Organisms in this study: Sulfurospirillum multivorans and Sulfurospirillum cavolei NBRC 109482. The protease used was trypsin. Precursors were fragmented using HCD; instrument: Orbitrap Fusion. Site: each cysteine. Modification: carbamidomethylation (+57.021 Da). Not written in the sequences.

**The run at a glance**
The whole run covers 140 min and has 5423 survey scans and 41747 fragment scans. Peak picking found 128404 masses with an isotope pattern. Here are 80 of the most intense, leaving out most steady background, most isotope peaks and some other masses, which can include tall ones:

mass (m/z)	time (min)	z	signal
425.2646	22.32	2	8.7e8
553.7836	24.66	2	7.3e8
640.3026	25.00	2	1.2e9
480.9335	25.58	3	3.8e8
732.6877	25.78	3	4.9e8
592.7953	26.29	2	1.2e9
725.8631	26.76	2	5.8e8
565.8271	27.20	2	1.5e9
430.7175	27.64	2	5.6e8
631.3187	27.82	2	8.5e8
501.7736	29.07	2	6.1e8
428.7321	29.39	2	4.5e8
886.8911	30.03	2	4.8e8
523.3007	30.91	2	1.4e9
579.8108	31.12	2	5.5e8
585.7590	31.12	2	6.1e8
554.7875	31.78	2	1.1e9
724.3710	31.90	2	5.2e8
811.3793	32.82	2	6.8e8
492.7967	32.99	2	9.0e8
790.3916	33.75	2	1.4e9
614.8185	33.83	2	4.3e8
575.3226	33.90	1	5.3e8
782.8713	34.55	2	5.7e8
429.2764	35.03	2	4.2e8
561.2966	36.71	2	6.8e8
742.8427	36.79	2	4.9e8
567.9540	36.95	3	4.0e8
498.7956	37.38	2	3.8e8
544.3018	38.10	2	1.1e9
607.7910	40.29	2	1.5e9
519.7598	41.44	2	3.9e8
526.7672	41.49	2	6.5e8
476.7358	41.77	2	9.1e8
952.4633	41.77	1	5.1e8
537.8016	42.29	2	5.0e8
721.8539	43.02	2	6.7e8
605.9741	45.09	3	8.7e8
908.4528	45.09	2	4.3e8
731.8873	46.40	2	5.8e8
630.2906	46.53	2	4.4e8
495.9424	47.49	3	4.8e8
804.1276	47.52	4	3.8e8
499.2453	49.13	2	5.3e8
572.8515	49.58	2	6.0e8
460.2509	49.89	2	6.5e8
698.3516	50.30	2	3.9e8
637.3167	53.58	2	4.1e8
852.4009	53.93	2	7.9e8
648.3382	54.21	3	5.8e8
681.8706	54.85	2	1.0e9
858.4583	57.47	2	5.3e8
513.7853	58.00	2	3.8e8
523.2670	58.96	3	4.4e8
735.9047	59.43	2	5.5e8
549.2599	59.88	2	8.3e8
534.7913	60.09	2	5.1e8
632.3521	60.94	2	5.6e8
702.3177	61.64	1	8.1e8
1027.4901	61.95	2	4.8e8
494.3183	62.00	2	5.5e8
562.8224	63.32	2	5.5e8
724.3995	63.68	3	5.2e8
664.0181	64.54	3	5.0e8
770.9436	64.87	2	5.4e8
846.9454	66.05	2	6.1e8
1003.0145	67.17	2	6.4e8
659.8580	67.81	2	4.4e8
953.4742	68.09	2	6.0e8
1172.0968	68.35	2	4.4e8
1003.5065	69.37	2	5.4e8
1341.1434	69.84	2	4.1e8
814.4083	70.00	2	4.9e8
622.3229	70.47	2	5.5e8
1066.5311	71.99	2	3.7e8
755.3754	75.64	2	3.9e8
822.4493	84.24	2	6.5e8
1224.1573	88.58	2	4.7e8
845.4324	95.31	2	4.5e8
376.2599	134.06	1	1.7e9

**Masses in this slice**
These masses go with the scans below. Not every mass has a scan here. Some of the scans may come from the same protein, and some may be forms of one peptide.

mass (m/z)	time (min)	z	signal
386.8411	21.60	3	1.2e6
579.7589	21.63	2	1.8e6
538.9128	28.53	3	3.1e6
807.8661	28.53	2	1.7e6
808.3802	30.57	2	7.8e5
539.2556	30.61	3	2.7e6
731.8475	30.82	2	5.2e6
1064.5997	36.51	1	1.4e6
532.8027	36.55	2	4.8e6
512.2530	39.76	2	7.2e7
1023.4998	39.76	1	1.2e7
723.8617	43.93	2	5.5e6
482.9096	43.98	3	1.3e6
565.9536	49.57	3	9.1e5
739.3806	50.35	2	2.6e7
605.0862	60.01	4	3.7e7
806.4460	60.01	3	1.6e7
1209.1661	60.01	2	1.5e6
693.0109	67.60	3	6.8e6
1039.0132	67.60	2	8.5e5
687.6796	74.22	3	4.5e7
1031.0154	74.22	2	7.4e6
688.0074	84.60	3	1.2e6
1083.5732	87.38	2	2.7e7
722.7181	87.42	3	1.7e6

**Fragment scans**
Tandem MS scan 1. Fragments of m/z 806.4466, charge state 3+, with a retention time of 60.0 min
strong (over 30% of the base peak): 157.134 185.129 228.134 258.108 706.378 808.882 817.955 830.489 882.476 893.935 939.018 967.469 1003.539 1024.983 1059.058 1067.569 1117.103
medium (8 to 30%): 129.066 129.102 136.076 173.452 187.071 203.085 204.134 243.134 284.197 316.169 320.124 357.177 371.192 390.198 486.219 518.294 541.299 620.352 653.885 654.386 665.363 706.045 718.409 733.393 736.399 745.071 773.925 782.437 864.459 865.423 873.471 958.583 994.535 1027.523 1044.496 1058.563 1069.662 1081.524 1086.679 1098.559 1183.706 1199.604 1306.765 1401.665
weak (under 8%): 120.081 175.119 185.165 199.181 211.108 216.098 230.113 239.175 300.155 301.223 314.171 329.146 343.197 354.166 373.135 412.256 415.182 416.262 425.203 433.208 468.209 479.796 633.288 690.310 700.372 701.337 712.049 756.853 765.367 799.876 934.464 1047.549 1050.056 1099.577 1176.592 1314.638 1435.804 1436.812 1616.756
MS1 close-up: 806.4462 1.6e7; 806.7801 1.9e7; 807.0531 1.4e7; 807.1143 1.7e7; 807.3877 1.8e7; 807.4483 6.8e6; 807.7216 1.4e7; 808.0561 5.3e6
Sequences that fit:
1) ALVQEIEAQEGYKKPIGFGIAR	99%
Explained peaks:
imm. F: 120.081
imm. Y: 136.076
a2: 157.134
y1: 175.119
b2: 185.129
internal EG: 187.071
internal VQ: 228.134
internal EI: 243.134
b3: 284.197
internal IEA: 314.171
internal EAQ: 329.146
internal VQE: 357.177
b4: 412.256
y4: 416.262
y9++: 479.796
b5: 541.299
y6: 620.352
y12++: 653.885
b6: 654.386
y19+++: 712.049
y13++: 718.409
y20+++: 745.071
y14-NH3++: 773.925
y14++: 782.437
y15++: 817.955
y8: 830.489
y16-H2O++: 873.471
y16++: 882.476
y17++: 939.018
y9: 958.583
y18-H2O++: 994.535
y18++: 1003.539
y19-H2O++: 1058.563
y19-NH3++: 1059.058
y19++: 1067.569
y10-NH3: 1069.662
y10: 1086.679
y20++: 1117.103
y12: 1306.765
y13: 1435.804
y13 iso1: 1436.812
Apparently also in the isolation window: AGELDFGISQSDTAYQAFKGEGK (3+, m/z 807.05): b2 129.066, y2 204.134, b3 258.108, b4 371.192, y4 390.198, b5 486.219, y5 518.294, b6 633.288, y6 665.363, b7 690.310, y7 736.399, y8 864.459, y9 1027.523, y10 1098.559, y11 1199.604, y12 1314.638, y13 1401.665, y15 1616.756

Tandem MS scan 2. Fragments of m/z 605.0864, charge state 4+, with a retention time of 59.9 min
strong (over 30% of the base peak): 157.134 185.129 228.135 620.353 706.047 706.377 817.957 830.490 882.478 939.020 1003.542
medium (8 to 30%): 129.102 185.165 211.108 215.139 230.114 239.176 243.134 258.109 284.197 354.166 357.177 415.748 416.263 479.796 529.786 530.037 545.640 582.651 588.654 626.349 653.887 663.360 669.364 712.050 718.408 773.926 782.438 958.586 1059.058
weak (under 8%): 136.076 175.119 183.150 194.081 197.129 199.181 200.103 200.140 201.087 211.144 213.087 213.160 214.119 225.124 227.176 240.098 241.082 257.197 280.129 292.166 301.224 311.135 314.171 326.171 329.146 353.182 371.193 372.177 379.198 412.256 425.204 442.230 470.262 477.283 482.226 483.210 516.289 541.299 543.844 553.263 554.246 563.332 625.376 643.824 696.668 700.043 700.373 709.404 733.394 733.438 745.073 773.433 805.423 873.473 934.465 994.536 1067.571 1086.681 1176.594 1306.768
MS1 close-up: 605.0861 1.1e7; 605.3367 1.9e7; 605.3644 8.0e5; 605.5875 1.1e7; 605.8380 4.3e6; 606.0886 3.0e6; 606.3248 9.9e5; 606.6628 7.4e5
The same neutral mass as scan 1, in a different charge state and at about the same time. Shared peaks include scan 1's y14++, y15++, y16++, y17++, y18++, y19++, y19+++ and y20+++.
Sequences that fit:
1) ALVQEIEAQEGYKKPIGFGIAR	99%
Explained peaks:
imm. Y: 136.076
a2: 157.134
y1: 175.119
internal PI-CO: 183.150
b2: 185.129
internal LV-CO: 185.165
internal AQ: 200.103
internal VQ-CO: 200.140
internal EA: 201.087
internal PI: 211.144
internal LV: 213.160
internal EI-CO: 215.139
internal EI-H2O: 225.124
internal VQ: 228.135
internal QE-CO: 230.114
internal QE-H2O: 240.098
internal EI: 243.134
internal KK: 257.197
internal QE: 258.109
b3: 284.197
internal YK: 292.166
internal EAQ-H2O: 311.135
internal IEA: 314.171
internal EAQ: 329.146
internal QEI-H2O: 353.182
internal EIE-H2O: 354.166
internal VQE: 357.177
internal QEI: 371.193
internal EIE: 372.177
b4: 412.256
y8++: 415.748
y4: 416.263
internal IEAQ: 442.230
internal LVQE: 470.262
internal GYKK: 477.283
y9++: 479.796
b5: 541.299
y10++: 543.844
y15+++: 545.640
y5: 563.332
y16+++: 588.654
y6: 620.353
y11++: 625.376
y17+++: 626.349
y12++: 653.887
y18+++: 669.364
y13-H2O++: 709.404
y19+++: 712.050
y13++: 718.408
y7: 733.438
y20+++: 745.073
y14-H2O++: 773.433
y14-NH3++: 773.926
y14++: 782.438
y15++: 817.957
y8: 830.490
y16-H2O++: 873.473
y16++: 882.478
y17++: 939.020
y9: 958.586
y18-H2O++: 994.536
y18++: 1003.542
y19-NH3++: 1059.058
y19++: 1067.571
y10: 1086.681
y12: 1306.768

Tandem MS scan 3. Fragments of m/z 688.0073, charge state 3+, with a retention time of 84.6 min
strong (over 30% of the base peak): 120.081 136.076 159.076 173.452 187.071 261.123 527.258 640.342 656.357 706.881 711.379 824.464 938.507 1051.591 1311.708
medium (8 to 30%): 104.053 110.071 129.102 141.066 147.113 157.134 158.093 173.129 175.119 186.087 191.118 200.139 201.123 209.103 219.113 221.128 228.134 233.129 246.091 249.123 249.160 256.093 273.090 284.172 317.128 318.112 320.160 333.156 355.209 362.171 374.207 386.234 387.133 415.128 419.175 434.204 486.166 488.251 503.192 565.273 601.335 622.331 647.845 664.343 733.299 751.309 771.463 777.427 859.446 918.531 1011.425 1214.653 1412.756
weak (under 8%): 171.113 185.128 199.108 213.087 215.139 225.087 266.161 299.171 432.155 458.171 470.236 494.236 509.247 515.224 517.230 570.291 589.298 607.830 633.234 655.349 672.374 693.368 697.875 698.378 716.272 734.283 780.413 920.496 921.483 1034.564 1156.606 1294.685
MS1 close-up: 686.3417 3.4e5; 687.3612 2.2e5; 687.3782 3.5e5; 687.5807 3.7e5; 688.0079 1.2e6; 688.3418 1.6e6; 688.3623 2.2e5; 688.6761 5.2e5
Sequences that fit:
1) NAMN(deam)AFTPYLNLALGDAHK	45%
2) N(deam)AMNAFTPYLNLALGDAHK	45%
Explained peaks (first sequence):
imm. M: 104.053
imm. H: 110.071
imm. F: 120.081
y1-H2O: 129.102
imm. Y: 136.076
y1: 147.113
internal LA-CO: 157.134
a2: 158.093
internal N(deam)A-CO: 159.076
internal LG: 171.113
internal LA: 185.128
b2: 186.087
internal N(deam)A: 187.071
internal AF-CO: 191.118
internal TP: 199.108
internal LN-CO: 200.139
internal AH: 209.103
internal AF: 219.113
internal FT-CO: 221.128
internal LN: 228.134
internal PY-CO: 233.129
internal FT: 249.123
internal PY: 261.123
y2-H2O: 266.161
y2: 284.172
internal NLA: 299.171
b3: 317.128
internal AMN(deam): 318.112
internal AFT: 320.160
y3: 355.209
internal TPY: 362.171
internal PYL: 374.207
b4-NH3: 415.128
b4: 432.155
y4: 470.236
b5-NH3: 486.166
internal PYLN: 488.251
b5: 503.192
y5-H2O: 509.247
y5: 527.258
internal PYLNL: 601.335
y11++: 607.830
y6-H2O: 622.331
b6-NH3: 633.234
y6: 640.342
y12-NH3++: 647.845
y12++: 656.357
internal PYLNLA: 672.374
y7-H2O: 693.368
y13-H2O++: 697.875
y13-H2O++ iso1: 698.378
y13++: 706.881
y7: 711.379
b7-H2O: 733.299
b7-NH3: 734.283
b7: 751.309
y14++: 780.413
y8: 824.464
y9-H2O: 920.496
y9-NH3: 921.483
y9: 938.507
b9: 1011.425
y10-NH3: 1034.564
y10: 1051.591
y11: 1214.653
y12-NH3: 1294.685
y12: 1311.708
y13: 1412.756

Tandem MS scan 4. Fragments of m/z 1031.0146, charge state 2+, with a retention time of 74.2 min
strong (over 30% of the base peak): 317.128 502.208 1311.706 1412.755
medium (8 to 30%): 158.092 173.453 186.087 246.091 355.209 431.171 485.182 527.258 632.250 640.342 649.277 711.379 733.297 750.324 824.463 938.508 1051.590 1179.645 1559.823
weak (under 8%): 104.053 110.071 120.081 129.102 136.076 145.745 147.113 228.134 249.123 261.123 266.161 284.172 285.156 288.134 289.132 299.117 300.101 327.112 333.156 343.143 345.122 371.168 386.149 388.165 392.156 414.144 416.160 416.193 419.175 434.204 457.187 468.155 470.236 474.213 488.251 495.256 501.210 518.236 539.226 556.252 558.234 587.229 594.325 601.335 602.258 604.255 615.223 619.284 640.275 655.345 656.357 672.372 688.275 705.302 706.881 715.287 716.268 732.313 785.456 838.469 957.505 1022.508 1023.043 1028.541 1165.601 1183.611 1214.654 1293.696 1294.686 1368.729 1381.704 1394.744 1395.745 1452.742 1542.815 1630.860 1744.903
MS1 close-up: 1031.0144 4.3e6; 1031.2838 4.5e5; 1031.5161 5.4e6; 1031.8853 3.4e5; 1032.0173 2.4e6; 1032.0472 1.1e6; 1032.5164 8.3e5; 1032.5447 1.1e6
Sequences that fit:
1) NAMNAFTPYLNLALGDAHK	99%
Explained peaks:
imm. M: 104.053
imm. H: 110.071
imm. F: 120.081
y1-H2O: 129.102
imm. Y: 136.076
y1: 147.113
a2: 158.092
b2: 186.087
internal LN: 228.134
internal MN: 246.091
internal FT: 249.123
internal PY: 261.123
y2-H2O: 266.161
y2: 284.172
a3: 289.132
b3-H2O: 299.117
b3-NH3: 300.101
b3: 317.128
internal NAF: 333.156
y3: 355.209
internal AMNA: 388.165
b4-NH3: 414.144
b4: 431.171
internal NAFT: 434.204
y4: 470.236
a5: 474.213
b5-NH3: 485.182
internal PYLN: 488.251
b5: 502.208
y5: 527.258
internal PYLNL: 601.335
b6-NH3: 632.250
y6: 640.342
b6: 649.277
y12++: 656.357
internal PYLNLA: 672.372
y13++: 706.881
y7: 711.379
b7-H2O: 732.313
b7-NH3: 733.297
b7: 750.324
y8: 824.463
y9: 938.508
precursor-NH3++: 1022.508
y10: 1051.590
y11: 1214.654
y12-H2O: 1293.696
y12-NH3: 1294.686
y12: 1311.706
y13-H2O: 1394.744
y13-H2O iso1: 1395.745
y13: 1412.755
y14: 1559.823
y15: 1630.860
y16: 1744.903

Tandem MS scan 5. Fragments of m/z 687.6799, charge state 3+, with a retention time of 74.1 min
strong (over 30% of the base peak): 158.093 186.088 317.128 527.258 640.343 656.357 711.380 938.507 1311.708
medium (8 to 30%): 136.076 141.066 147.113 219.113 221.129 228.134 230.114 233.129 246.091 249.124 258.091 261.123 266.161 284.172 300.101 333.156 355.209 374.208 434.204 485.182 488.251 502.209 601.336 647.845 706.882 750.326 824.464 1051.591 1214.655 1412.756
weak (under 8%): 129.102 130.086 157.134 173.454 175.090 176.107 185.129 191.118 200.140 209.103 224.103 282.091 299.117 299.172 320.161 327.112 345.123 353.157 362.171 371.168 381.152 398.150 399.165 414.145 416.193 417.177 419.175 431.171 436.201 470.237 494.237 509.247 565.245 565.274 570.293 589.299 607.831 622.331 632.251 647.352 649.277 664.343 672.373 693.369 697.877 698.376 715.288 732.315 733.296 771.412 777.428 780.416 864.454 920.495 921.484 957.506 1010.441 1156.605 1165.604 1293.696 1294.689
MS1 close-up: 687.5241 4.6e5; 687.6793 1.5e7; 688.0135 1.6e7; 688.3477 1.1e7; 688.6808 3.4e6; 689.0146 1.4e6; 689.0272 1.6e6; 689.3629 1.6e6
Same neutral mass as scan 4, in a different charge state and at about the same time. Recurring here: scan 4's y8, y9, y10, y11, y12, y12++, y13 and y13++.
Sequences that fit:
1) NAMNAFTPYLNLALGDAHK	99%
Explained peaks:
y1-H2O: 129.102
y1-NH3: 130.086
imm. Y: 136.076
y1: 147.113
internal LA-CO: 157.134
a2: 158.093
internal LA: 185.129
b2: 186.088
internal AF-CO: 191.118
internal LN-CO: 200.140
internal AH: 209.103
internal AF: 219.113
internal FT-CO: 221.129
internal LN: 228.134
internal PY-CO: 233.129
internal MN: 246.091
internal FT: 249.124
internal PY: 261.123
y2-H2O: 266.161
y2: 284.172
b3-H2O: 299.117
internal NLA: 299.172
b3-NH3: 300.101
b3: 317.128
internal AFT: 320.161
internal NAF: 333.156
y3: 355.209
internal TPY: 362.171
internal PYL: 374.208
internal GDAH: 381.152
b4-NH3: 414.145
b4: 431.171
internal NAFT: 434.204
y4: 470.237
b5-NH3: 485.182
internal PYLN: 488.251
b5: 502.209
y5-H2O: 509.247
y5: 527.258
internal PYLNL: 601.336
y11++: 607.831
y6-H2O: 622.331
b6-NH3: 632.251
y6: 640.343
y12-H2O++: 647.352
y12-NH3++: 647.845
b6: 649.277
y12++: 656.357
internal PYLNLA: 672.373
y7-H2O: 693.369
y13-H2O++: 697.877
y13-H2O++ iso1: 698.376
y13++: 706.882
y7: 711.380
b7-H2O: 732.315
b7-NH3: 733.296
b7: 750.326
y14-H2O++: 771.412
y14++: 780.416
y8: 824.464
y9-H2O: 920.495
y9-NH3: 921.484
y9: 938.507
b9: 1010.441
y10: 1051.591
y11: 1214.655
y12-H2O: 1293.696
y12-NH3: 1294.689
y12: 1311.708
y13: 1412.756

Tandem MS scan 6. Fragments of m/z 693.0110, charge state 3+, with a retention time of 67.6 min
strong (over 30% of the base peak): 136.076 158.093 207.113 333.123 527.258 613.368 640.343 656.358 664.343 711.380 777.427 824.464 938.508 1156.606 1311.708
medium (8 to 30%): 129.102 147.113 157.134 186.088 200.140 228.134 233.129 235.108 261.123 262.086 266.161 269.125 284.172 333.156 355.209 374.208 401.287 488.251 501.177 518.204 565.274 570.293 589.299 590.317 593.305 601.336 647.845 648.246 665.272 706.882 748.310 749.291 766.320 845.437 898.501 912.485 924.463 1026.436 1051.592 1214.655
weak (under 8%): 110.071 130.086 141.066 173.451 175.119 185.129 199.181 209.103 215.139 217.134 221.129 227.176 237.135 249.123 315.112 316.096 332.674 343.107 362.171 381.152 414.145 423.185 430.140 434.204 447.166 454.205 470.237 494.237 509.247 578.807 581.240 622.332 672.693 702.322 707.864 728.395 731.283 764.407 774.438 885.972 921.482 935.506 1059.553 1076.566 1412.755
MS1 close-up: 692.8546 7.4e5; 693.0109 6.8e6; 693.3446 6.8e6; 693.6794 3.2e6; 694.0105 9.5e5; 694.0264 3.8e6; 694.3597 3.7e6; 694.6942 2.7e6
Against scan 5, the neutral mass is about 15.99 Da heavier. Recurring here: scan 5's y8, y9, y10, y11, y12, y12++, y13 and y13++. Moved by the same mass: that scan's b3 to 333.123, b4 to 447.166, b5 to 518.204, b6 to 665.272, b7 to 766.320.
Sequences that fit:
1) NAM(ox)NAFTPYLNLALGDAHK	99%
Explained peaks:
imm. H: 110.071
y1-H2O: 129.102
y1-NH3: 130.086
imm. Y: 136.076
y1: 147.113
internal LA-CO: 157.134
a2: 158.093
internal LA: 185.129
b2: 186.088
internal LN-CO: 200.140
internal AH: 209.103
internal FT-CO: 221.129
internal LN: 228.134
internal PY-CO: 233.129
internal FT: 249.123
internal PY: 261.123
internal M(ox)N: 262.086
y2-H2O: 266.161
b3-CH4SO: 269.125
y2: 284.172
b3-H2O: 315.112
b3-NH3: 316.096
b3: 333.123
internal NAF: 333.156
y3: 355.209
internal TPY: 362.171
internal PYL: 374.208
internal GDAH: 381.152
b4-NH3: 430.140
internal NAFT: 434.204
b4: 447.166
b5-CH4SO: 454.205
y4: 470.237
internal PYLN: 488.251
b5-NH3: 501.177
y5-H2O: 509.247
b5: 518.204
y5: 527.258
internal PYLNL: 601.336
y6-H2O: 622.332
y6: 640.343
y12-NH3++: 647.845
b6-NH3: 648.246
y12++: 656.358
b6: 665.272
b7-CH4SO: 702.322
y13++: 706.882
y7: 711.380
b7-H2O: 748.310
b7-NH3: 749.291
b7: 766.320
y8: 824.464
y9-NH3: 921.482
y9: 938.508
b9: 1026.436
y10: 1051.592
y11: 1214.655
y12: 1311.708
y13: 1412.755
Apparently also in the isolation window: AYNEGNHIVIEITDDGKGLDPDLLR (4+, m/z 692.60): y1 175.119, b2 235.108, y3 401.287, y5 613.368, y6 728.395, y8 898.501

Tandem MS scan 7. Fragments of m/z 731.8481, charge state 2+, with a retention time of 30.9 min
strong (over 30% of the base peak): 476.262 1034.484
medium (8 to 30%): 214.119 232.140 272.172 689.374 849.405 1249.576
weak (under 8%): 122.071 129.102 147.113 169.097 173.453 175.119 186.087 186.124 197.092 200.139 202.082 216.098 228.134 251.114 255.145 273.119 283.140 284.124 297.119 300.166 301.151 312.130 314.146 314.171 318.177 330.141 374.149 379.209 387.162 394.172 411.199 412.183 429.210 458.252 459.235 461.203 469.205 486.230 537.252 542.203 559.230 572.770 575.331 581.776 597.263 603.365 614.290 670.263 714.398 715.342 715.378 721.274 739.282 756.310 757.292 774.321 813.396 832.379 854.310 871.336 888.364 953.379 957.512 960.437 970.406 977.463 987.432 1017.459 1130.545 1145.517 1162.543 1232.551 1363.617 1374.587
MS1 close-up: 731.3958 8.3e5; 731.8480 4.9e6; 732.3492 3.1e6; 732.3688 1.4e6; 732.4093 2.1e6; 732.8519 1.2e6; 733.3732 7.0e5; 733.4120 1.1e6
Sequences that fit:
1) VNSQGQCNVPFGR	99%
Explained peaks:
y1: 175.119
internal QG: 186.087
a2: 186.124
b2-NH3: 197.092
internal NS: 202.082
b2: 214.119
internal SQ: 216.098
y2: 232.140
internal SQG: 273.119
b3-H2O: 283.140
b3-NH3: 284.124
b3: 301.151
internal NSQ-H2O: 312.130
internal QGQ: 314.146
internal NSQ: 330.141
internal CNV: 374.149
y3: 379.209
internal NSQG: 387.162
b4-H2O: 411.199
b4-NH3: 412.183
b4: 429.210
y4-H2O: 458.252
y4-NH3: 459.235
b5-NH3: 469.205
y4: 476.262
b5: 486.230
y5: 575.331
y10++: 581.776
b6-NH3: 597.263
b6: 614.290
y6: 689.374
b7-H2O: 756.310
b7-NH3: 757.292
b7: 774.321
y7-NH3: 832.379
y7: 849.405
b8-NH3: 871.336
b8: 888.364
y8-NH3: 960.437
b9-NH3: 970.406
y8: 977.463
b9: 987.432
y9-NH3: 1017.459
y9: 1034.484
y10-NH3: 1145.517
y10: 1162.543
y11-NH3: 1232.551
y11: 1249.576
y12: 1363.617

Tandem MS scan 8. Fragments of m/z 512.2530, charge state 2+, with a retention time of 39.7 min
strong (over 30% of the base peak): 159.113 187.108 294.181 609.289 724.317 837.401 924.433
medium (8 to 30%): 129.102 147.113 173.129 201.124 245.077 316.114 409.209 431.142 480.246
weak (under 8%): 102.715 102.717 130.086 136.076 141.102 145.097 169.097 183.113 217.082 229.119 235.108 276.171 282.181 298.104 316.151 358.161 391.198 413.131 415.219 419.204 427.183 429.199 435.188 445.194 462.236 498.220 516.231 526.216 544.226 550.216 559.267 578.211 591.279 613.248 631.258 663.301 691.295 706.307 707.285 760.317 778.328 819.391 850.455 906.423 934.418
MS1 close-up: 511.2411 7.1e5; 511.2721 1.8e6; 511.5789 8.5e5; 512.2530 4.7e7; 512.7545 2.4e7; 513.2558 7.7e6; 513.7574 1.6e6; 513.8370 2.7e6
Sequences that fit:
1) VSIDEADFK	99%
Explained peaks:
y1-H2O: 129.102
y1-NH3: 130.086
y1: 147.113
a2: 159.113
b2-H2O: 169.097
internal SI-CO: 173.129
internal SI-H2O: 183.113
b2: 187.108
internal SI: 201.124
internal DE-CO: 217.082
internal ID: 229.119
internal DE: 245.077
y2-H2O: 276.171
b3-H2O: 282.181
y2: 294.181
internal DEA-H2O: 298.104
internal DEA: 316.114
internal SID: 316.151
internal IDE: 358.161
y3-H2O: 391.198
y3: 409.209
b4: 415.219
y7++: 419.204
internal IDEA: 429.199
internal DEAD: 431.142
internal SIDE: 445.194
y4-H2O: 462.236
y4: 480.246
y5-H2O: 591.279
y5: 609.289
y6-H2O: 706.307
y6-NH3: 707.285
y6: 724.317
y7-H2O: 819.391
y7: 837.401
y8-H2O: 906.423
y8: 924.433

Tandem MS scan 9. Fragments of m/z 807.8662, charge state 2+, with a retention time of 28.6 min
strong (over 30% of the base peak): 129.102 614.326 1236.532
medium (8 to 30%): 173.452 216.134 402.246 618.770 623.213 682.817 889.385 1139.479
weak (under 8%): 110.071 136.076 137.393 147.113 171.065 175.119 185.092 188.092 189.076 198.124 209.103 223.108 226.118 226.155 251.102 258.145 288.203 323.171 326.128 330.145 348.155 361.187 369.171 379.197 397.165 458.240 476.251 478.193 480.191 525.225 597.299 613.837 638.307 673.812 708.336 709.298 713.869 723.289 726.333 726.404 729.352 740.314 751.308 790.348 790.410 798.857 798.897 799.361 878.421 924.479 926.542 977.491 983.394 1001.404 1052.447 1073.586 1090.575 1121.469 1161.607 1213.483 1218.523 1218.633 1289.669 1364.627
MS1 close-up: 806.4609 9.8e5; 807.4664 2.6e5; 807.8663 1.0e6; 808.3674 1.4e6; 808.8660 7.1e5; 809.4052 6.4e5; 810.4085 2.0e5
Sequences that fit:
1) YSKPSYCDPDNIR	99%
Explained peaks:
imm. Y: 136.076
y1: 175.119
internal PS: 185.092
internal SK-H2O: 198.124
internal SK: 216.134
a2: 223.108
internal KP: 226.155
b2: 251.102
y2: 288.203
internal PSY-H2O: 330.145
internal PSY: 348.155
b3-H2O: 361.187
b3: 379.197
y3: 402.246
b4-H2O: 458.240
b4: 476.251
y5-NH3: 597.299
y5: 614.326
y10++: 618.770
internal PSYCD: 623.213
y11-H2O++: 673.812
y11++: 682.817
b6-H2O: 708.336
y6: 729.352
precursor-H2O++: 798.857
precursor-H2O++ iso1: 799.361
y7: 889.385
b8-H2O: 983.394
b8: 1001.404
y8: 1052.447
y9-H2O: 1121.469
y9: 1139.479
b10: 1213.483
y10-H2O: 1218.523
y10: 1236.532
y11: 1364.627
Apparently also in the isolation window: MGHAGAIVSGSAGTAAEK (2+, m/z 807.90): y1 147.113, b3 326.128, b4 397.165, b6 525.225, b7 638.307, y10 878.421, y11 977.491, y12 1090.575, y13 1161.607, y14 1218.633, y15 1289.669

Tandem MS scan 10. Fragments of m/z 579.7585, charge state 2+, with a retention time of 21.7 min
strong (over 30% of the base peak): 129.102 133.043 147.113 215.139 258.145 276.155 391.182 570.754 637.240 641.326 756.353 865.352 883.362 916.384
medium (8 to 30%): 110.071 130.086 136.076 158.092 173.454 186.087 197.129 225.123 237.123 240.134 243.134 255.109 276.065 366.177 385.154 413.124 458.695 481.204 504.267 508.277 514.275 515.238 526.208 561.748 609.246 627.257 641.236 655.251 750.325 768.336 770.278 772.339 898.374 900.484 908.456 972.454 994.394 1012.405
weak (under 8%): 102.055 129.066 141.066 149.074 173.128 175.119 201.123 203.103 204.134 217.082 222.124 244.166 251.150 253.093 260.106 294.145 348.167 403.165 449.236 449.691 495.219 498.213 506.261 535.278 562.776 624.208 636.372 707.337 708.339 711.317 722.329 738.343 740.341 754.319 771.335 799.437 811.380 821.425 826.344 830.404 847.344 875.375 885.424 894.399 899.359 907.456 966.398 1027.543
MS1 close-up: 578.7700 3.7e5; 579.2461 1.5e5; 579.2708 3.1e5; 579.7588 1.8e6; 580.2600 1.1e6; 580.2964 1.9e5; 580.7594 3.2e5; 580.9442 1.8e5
Sequences that fit:
1) ELCDHIDEK	99%
Explained peaks:
a1: 102.055
imm. H: 110.071
y1-H2O: 129.102
y1-NH3: 130.086
imm. C(cam): 133.043
y1: 147.113
a2: 215.139
b2-H2O: 225.123
b2: 243.134
internal HI: 251.150
internal DH: 253.093
y2-H2O: 258.145
internal CD: 276.065
y2: 276.155
internal DHI: 366.177
b3-H2O: 385.154
y3: 391.182
b3: 403.165
internal CDH: 413.124
y7-H2O++: 449.691
y7++: 458.695
internal DHID: 481.204
internal HIDE: 495.219
y4: 504.267
y8++: 515.238
internal LCDH: 526.208
precursor-H2O++: 570.754
a5: 627.257
b5-H2O: 637.240
y5: 641.326
b5: 655.251
y6-H2O: 738.343
a6: 740.341
b6-H2O: 750.325
y6: 756.353
b6: 768.336
b7-H2O: 865.352
b7: 883.362
y7-H2O: 898.374
y7-NH3: 899.359
y7: 916.384
b8-H2O: 994.394
b8: 1012.405

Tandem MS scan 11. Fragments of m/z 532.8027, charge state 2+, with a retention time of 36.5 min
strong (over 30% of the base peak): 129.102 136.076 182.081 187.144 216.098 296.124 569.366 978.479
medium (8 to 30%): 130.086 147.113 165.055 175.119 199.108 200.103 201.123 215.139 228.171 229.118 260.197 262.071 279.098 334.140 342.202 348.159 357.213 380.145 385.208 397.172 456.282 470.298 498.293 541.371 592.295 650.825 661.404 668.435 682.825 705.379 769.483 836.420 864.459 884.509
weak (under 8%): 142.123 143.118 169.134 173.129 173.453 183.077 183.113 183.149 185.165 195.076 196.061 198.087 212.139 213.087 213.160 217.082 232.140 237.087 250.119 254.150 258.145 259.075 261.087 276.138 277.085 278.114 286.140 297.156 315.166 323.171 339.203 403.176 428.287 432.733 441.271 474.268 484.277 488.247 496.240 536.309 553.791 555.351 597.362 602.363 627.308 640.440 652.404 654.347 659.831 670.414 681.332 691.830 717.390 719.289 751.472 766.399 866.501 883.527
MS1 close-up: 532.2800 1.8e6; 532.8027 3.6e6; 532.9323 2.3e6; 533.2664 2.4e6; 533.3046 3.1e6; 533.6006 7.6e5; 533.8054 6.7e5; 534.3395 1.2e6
Sequences that fit:
1) VKEVIVTNY	99%
Explained peaks:
imm. Y: 136.076
y1: 182.081
b2: 228.171
y2-H2O: 278.114
y2-NH3: 279.098
y2: 296.124
internal VTN-H2O: 297.156
internal VTN: 315.166
b3-H2O: 339.203
internal EVI: 342.202
b3: 357.213
y3-NH3: 380.145
y3: 397.172
a4: 428.287
internal EVIV: 441.271
b4: 456.282
internal KEVI: 470.298
y8-H2O++: 474.268
y4: 496.240
a5: 541.371
b5: 569.366
y5-NH3: 592.295
a6: 640.440
b6: 668.435
b7-H2O: 751.472
b7: 769.483
b8-NH3: 866.501
b8: 883.527

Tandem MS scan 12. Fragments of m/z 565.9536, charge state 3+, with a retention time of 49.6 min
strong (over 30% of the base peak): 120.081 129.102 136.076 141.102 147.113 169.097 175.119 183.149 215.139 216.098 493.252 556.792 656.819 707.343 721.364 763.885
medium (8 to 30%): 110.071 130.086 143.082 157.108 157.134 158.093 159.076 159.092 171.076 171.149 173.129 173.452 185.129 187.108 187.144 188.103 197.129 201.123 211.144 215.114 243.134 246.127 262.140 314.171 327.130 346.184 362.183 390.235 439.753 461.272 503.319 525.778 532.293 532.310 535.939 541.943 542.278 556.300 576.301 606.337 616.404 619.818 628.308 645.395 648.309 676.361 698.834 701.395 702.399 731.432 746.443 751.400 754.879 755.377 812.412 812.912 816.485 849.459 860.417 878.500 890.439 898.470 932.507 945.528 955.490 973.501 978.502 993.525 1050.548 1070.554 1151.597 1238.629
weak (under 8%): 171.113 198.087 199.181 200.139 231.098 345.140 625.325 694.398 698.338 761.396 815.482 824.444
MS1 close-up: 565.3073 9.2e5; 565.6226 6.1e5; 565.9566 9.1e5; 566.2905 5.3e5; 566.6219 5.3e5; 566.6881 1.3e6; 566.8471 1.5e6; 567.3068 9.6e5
Sequences that fit:
1) NTEISTGDFDLIKDK	99%
Explained peaks:
imm. F: 120.081
y1-H2O: 129.102
y1-NH3: 130.086
y1: 147.113
y3-NH3++: 187.108
a2: 188.103
b2-H2O: 198.087
b2: 216.098
y2: 262.140
b3-H2O: 327.130
b3: 345.140
y3: 390.235
y7++: 439.753
y4: 503.319
y9++: 525.778
y10++: 576.301
y5: 616.404
y11++: 619.818
y12++: 676.361
y6: 731.432
y7: 878.500
y8: 993.525
y9: 1050.548
y10: 1151.597
y11: 1238.629

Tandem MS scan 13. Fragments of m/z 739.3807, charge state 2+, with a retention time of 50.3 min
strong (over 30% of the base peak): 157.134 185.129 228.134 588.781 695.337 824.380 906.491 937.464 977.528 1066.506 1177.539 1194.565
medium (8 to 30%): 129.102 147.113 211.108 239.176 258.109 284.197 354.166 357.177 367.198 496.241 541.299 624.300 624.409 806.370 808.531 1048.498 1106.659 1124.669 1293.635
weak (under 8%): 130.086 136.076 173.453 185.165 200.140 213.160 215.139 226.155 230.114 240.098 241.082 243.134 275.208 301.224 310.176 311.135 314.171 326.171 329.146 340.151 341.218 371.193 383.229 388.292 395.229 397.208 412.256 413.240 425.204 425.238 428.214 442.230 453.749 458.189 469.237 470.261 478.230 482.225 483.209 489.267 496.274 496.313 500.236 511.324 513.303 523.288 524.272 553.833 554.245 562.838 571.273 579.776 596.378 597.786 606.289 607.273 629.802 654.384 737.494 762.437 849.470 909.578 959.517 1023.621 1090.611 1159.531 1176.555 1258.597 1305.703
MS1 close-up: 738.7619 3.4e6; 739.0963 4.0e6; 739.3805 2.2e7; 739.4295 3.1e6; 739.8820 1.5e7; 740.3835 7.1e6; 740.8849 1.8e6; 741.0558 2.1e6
Relative to scan 2, this peptide measures about 939.57 Da lighter. The peaks in common include that scan's b2, b3, b4 and b5. Moved by the same mass, divided by the ion's charge: scan 2's y10 to 147.113 (y1 here), y12 to 367.198 (y3 here), y17++ to 469.237 (y8++ here), y19++ to 597.786 (y10++ here).
Sequences that fit:
1) ALVQEIEAQEGYK	99%
Explained peaks:
y1-H2O: 129.102
y1-NH3: 130.086
imm. Y: 136.076
y1: 147.113
a2: 157.134
b2: 185.129
internal LV-CO: 185.165
internal VQ-CO: 200.140
internal LV: 213.160
internal EI-CO: 215.139
internal VQ: 228.134
internal QE-CO: 230.114
internal QE-H2O: 240.098
internal EI: 243.134
internal QE: 258.109
b3: 284.197
y2: 310.176
internal EAQ-H2O: 311.135
internal IEA: 314.171
internal EAQ: 329.146
internal LVQ: 341.218
internal VQE: 357.177
y3: 367.198
internal QEI: 371.193
b4-NH3: 395.229
b4: 412.256
internal IEAQ: 442.230
internal EAQE: 458.189
y8++: 469.237
internal LVQE: 470.261
y4-H2O: 478.230
y4: 496.241
internal QEIE: 500.236
a5: 513.303
b5-H2O: 523.288
b5-NH3: 524.272
b5: 541.299
y10-H2O++: 588.781
y10++: 597.786
y5-H2O: 606.289
y5-NH3: 607.273
y5: 624.300
b6: 654.384
y6: 695.337
y7-H2O: 806.370
y7: 824.380
y8: 937.464
y9-H2O: 1048.498
y9: 1066.506
y10-H2O: 1176.555
y10-NH3: 1177.539
y10: 1194.565
y11: 1293.635

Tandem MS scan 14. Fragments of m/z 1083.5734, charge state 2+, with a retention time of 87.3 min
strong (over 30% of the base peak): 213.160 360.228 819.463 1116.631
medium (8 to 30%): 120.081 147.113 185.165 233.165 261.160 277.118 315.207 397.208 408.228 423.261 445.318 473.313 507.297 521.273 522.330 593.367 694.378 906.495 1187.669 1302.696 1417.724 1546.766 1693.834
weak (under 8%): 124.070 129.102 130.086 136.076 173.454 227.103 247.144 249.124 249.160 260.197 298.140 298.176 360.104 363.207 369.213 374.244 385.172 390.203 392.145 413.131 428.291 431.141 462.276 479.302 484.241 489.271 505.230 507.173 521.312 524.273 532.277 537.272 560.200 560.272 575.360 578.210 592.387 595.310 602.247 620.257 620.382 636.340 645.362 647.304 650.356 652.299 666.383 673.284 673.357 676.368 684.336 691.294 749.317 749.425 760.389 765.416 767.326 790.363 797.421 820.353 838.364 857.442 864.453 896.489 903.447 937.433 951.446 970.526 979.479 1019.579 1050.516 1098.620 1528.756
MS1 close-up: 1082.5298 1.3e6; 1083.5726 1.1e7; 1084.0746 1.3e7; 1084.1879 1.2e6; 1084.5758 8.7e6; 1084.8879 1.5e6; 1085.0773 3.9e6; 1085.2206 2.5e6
Sequences that fit:
1) IVFLFEDDAPLSPEAVYLK	99%
Explained peaks:
imm. F: 120.081
y1-H2O: 129.102
y1-NH3: 130.086
imm. Y: 136.076
y1: 147.113
a2: 185.165
b2: 213.160
internal PE: 227.103
internal FL-CO: 233.165
internal VF: 247.144
internal FE-CO: 249.124
y2: 260.197
internal FL: 261.160
internal FE: 277.118
internal PEA: 298.140
internal PLS: 298.176
internal EDD: 360.104
b3: 360.228
internal APLS: 369.213
internal SPEA: 385.172
internal LFE: 390.203
internal FED: 392.145
internal DAPL: 397.208
internal FLF: 408.228
y3: 423.261
internal EDDA: 431.141
a4: 445.318
b4: 473.313
internal LFED: 505.230
internal FEDD: 507.173
internal VFLF: 507.297
y4: 522.330
internal PLSPE: 524.273
internal FLFE: 537.272
internal PEAVY: 560.272
a5: 592.387
y5: 593.367
internal PLSPEA: 595.310
b5: 620.382
internal PEAVYL: 673.357
b6: 749.425
y7: 819.463
b7: 864.453
y8: 906.495
b8: 979.479
y9: 1019.579
b9: 1050.516
y10-H2O: 1098.620
y10: 1116.631
y11: 1187.669
y12: 1302.696
y13: 1417.724
y14-H2O: 1528.756
y14: 1546.766
y15: 1693.834

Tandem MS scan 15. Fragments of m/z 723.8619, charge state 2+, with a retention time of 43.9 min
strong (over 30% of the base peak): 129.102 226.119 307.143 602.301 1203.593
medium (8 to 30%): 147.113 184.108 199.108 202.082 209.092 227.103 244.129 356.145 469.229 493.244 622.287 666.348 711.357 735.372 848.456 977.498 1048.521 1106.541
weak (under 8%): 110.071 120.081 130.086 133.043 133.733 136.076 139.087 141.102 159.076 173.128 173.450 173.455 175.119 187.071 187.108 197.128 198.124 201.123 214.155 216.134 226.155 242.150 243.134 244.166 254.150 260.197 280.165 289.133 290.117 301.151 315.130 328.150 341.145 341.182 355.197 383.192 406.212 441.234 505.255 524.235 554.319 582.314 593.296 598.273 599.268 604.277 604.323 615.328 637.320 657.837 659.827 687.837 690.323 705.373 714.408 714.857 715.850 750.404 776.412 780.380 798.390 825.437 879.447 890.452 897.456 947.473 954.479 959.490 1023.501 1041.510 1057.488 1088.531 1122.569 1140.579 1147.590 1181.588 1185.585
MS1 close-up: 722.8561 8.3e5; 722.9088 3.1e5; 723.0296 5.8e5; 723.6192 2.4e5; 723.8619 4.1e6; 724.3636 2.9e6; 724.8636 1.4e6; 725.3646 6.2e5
Sequences that fit:
1) DKPEELIESVCK	99%
Explained peaks:
y1-H2O: 129.102
y1-NH3: 130.086
imm. C(cam): 133.043
y1: 147.113
internal SV: 187.108
a2: 216.134
b2-H2O: 226.119
internal KP: 226.155
b2-NH3: 227.103
internal EL: 243.134
b2: 244.129
y2-H2O: 289.133
y2-NH3: 290.117
y2: 307.143
b3: 341.182
internal KPE: 355.197
internal PEE: 356.145
y3: 406.212
b8-NH3++: 469.229
y4: 493.244
internal PEELI: 582.314
y10-H2O++: 593.296
b5: 599.268
y10++: 602.301
y5-H2O: 604.277
y5: 622.287
y11-NH3++: 657.837
y11++: 666.348
internal PEELIE: 711.357
precursor-H2O++: 714.857
y6: 735.372
b7: 825.437
y7: 848.456
b8: 954.479
y8-H2O: 959.490
y8: 977.498
b9-H2O: 1023.501
b9: 1041.510
y9-H2O: 1088.531
y9: 1106.541
b10-H2O: 1122.569
b10: 1140.579
y10-H2O: 1185.585
y10: 1203.593

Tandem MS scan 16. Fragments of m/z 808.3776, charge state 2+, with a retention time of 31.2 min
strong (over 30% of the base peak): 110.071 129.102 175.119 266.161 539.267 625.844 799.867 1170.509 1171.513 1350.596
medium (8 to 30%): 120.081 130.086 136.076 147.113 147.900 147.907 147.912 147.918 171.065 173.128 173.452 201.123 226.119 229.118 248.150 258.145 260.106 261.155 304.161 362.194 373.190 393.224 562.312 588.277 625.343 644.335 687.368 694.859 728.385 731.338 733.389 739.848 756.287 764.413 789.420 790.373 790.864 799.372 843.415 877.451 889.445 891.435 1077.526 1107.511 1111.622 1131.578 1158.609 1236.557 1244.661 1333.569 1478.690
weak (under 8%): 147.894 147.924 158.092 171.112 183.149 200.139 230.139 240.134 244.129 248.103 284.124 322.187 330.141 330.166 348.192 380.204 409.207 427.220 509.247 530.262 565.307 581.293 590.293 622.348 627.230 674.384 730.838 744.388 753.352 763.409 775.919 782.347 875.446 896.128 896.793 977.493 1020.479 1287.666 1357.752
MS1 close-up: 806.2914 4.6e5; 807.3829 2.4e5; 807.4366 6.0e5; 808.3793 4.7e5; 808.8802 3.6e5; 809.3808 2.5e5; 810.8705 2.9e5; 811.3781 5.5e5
Sequences that fit:
1) HKNESEYYYNIR	99%
Explained peaks:
imm. H: 110.071
imm. Y: 136.076
y1-NH3: 158.092
y1: 175.119
b2-H2O: 248.150
b2: 266.161
b3-H2O: 362.194
b3: 380.204
b4: 509.247
y4: 565.307
y11-H2O++: 730.838
y11-NH3++: 731.338
y11++: 739.848
precursor-H2O++: 799.372
precursor-NH3++: 799.867
y6: 891.435
y7: 1020.479
y8: 1107.511
y9: 1236.557
y10-NH3: 1333.569
y10: 1350.596
y11: 1478.690
Apparently also in the isolation window: MQLLIENNQNSGKK (2+, m/z 808.93): y1 147.113, b2 260.106, b3 373.190, y8 889.445, y10 1131.578, y11 1244.661

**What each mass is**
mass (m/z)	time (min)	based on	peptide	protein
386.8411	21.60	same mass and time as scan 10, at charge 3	ELCDHIDEK	Site-specific DNA-methyltransferase (adenine-specific) (A0AA86ANU1)
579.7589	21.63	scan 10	ELCDHIDEK	Site-specific DNA-methyltransferase (adenine-specific) (A0AA86ANU1)
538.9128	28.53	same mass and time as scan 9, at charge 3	YSKPSYCDPDNIR	Site-specific DNA-methyltransferase (adenine-specific) (A0AA86ANU1)
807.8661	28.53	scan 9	YSKPSYCDPDNIR	Site-specific DNA-methyltransferase (adenine-specific) (A0AA86ANU1)
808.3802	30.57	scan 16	HKNESEYYYNIR	Site-specific DNA-methyltransferase (adenine-specific) (A0AA86ANU1)
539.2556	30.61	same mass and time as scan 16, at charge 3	HKNESEYYYNIR	Site-specific DNA-methyltransferase (adenine-specific) (A0AA86ANU1)
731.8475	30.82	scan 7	VNSQGQCNVPFGR	Site-specific DNA-methyltransferase (adenine-specific) (A0AA86ANU1)
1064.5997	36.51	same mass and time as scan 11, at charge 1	VKEVIVTNY	Site-specific DNA-methyltransferase (adenine-specific) (A0AA86ANU1)
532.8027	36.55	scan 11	VKEVIVTNY	Site-specific DNA-methyltransferase (adenine-specific) (A0AA86ANU1)
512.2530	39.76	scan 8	VSIDEADFK	dapD
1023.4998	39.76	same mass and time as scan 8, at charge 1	VSIDEADFK	dapD
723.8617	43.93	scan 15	DKPEELIESVCK	Site-specific DNA-methyltransferase (adenine-specific) (A0AA86ANU1)
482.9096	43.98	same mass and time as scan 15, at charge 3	DKPEELIESVCK	Site-specific DNA-methyltransferase (adenine-specific) (A0AA86ANU1)
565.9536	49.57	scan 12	NTEISTGDFDLIKDK	Site-specific DNA-methyltransferase (adenine-specific) (A0AA86ANU1)
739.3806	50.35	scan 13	ALVQEIEAQEGYK	dapD
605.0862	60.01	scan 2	ALVQEIEAQEGYKKPIGFGIAR	dapD
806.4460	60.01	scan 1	ALVQEIEAQEGYKKPIGFGIAR	dapD
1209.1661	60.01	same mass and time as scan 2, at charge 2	ALVQEIEAQEGYKKPIGFGIAR	dapD
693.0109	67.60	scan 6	NAM(ox)NAFTPYLNLALGDAHK	dapD
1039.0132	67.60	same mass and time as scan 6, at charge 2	NAM(ox)NAFTPYLNLALGDAHK	dapD
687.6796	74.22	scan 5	NAMNAFTPYLNLALGDAHK	dapD
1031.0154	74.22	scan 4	NAMNAFTPYLNLALGDAHK	dapD
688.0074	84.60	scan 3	NAMN(deam)AFTPYLNLALGDAHK (site uncertain)	dapD
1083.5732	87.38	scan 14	IVFLFEDDAPLSPEAVYLK	dapD
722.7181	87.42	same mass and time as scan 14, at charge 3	IVFLFEDDAPLSPEAVYLK	dapD

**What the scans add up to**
- Scans 1, 2, 3, 4, 5, 6, 8, 13 and 14: 5 peptides of 2,3,4,5-tetrahydropyridine-2,6-dicarboxylate N-succinyltransferase (dapD, A0AA86E3B5). These scans cover residues 5-35, 95-113 and 136-154 of its 405 residues.
- Scans 7, 9, 10, 11, 12, 15 and 16: 7 peptides of Site-specific DNA-methyltransferase (adenine-specific) (SMUL_1787, A0AA86ANU1). These scans cover residues 67-90, 125-150, 158-172, 212-220 and 264-272 of its 272 residues.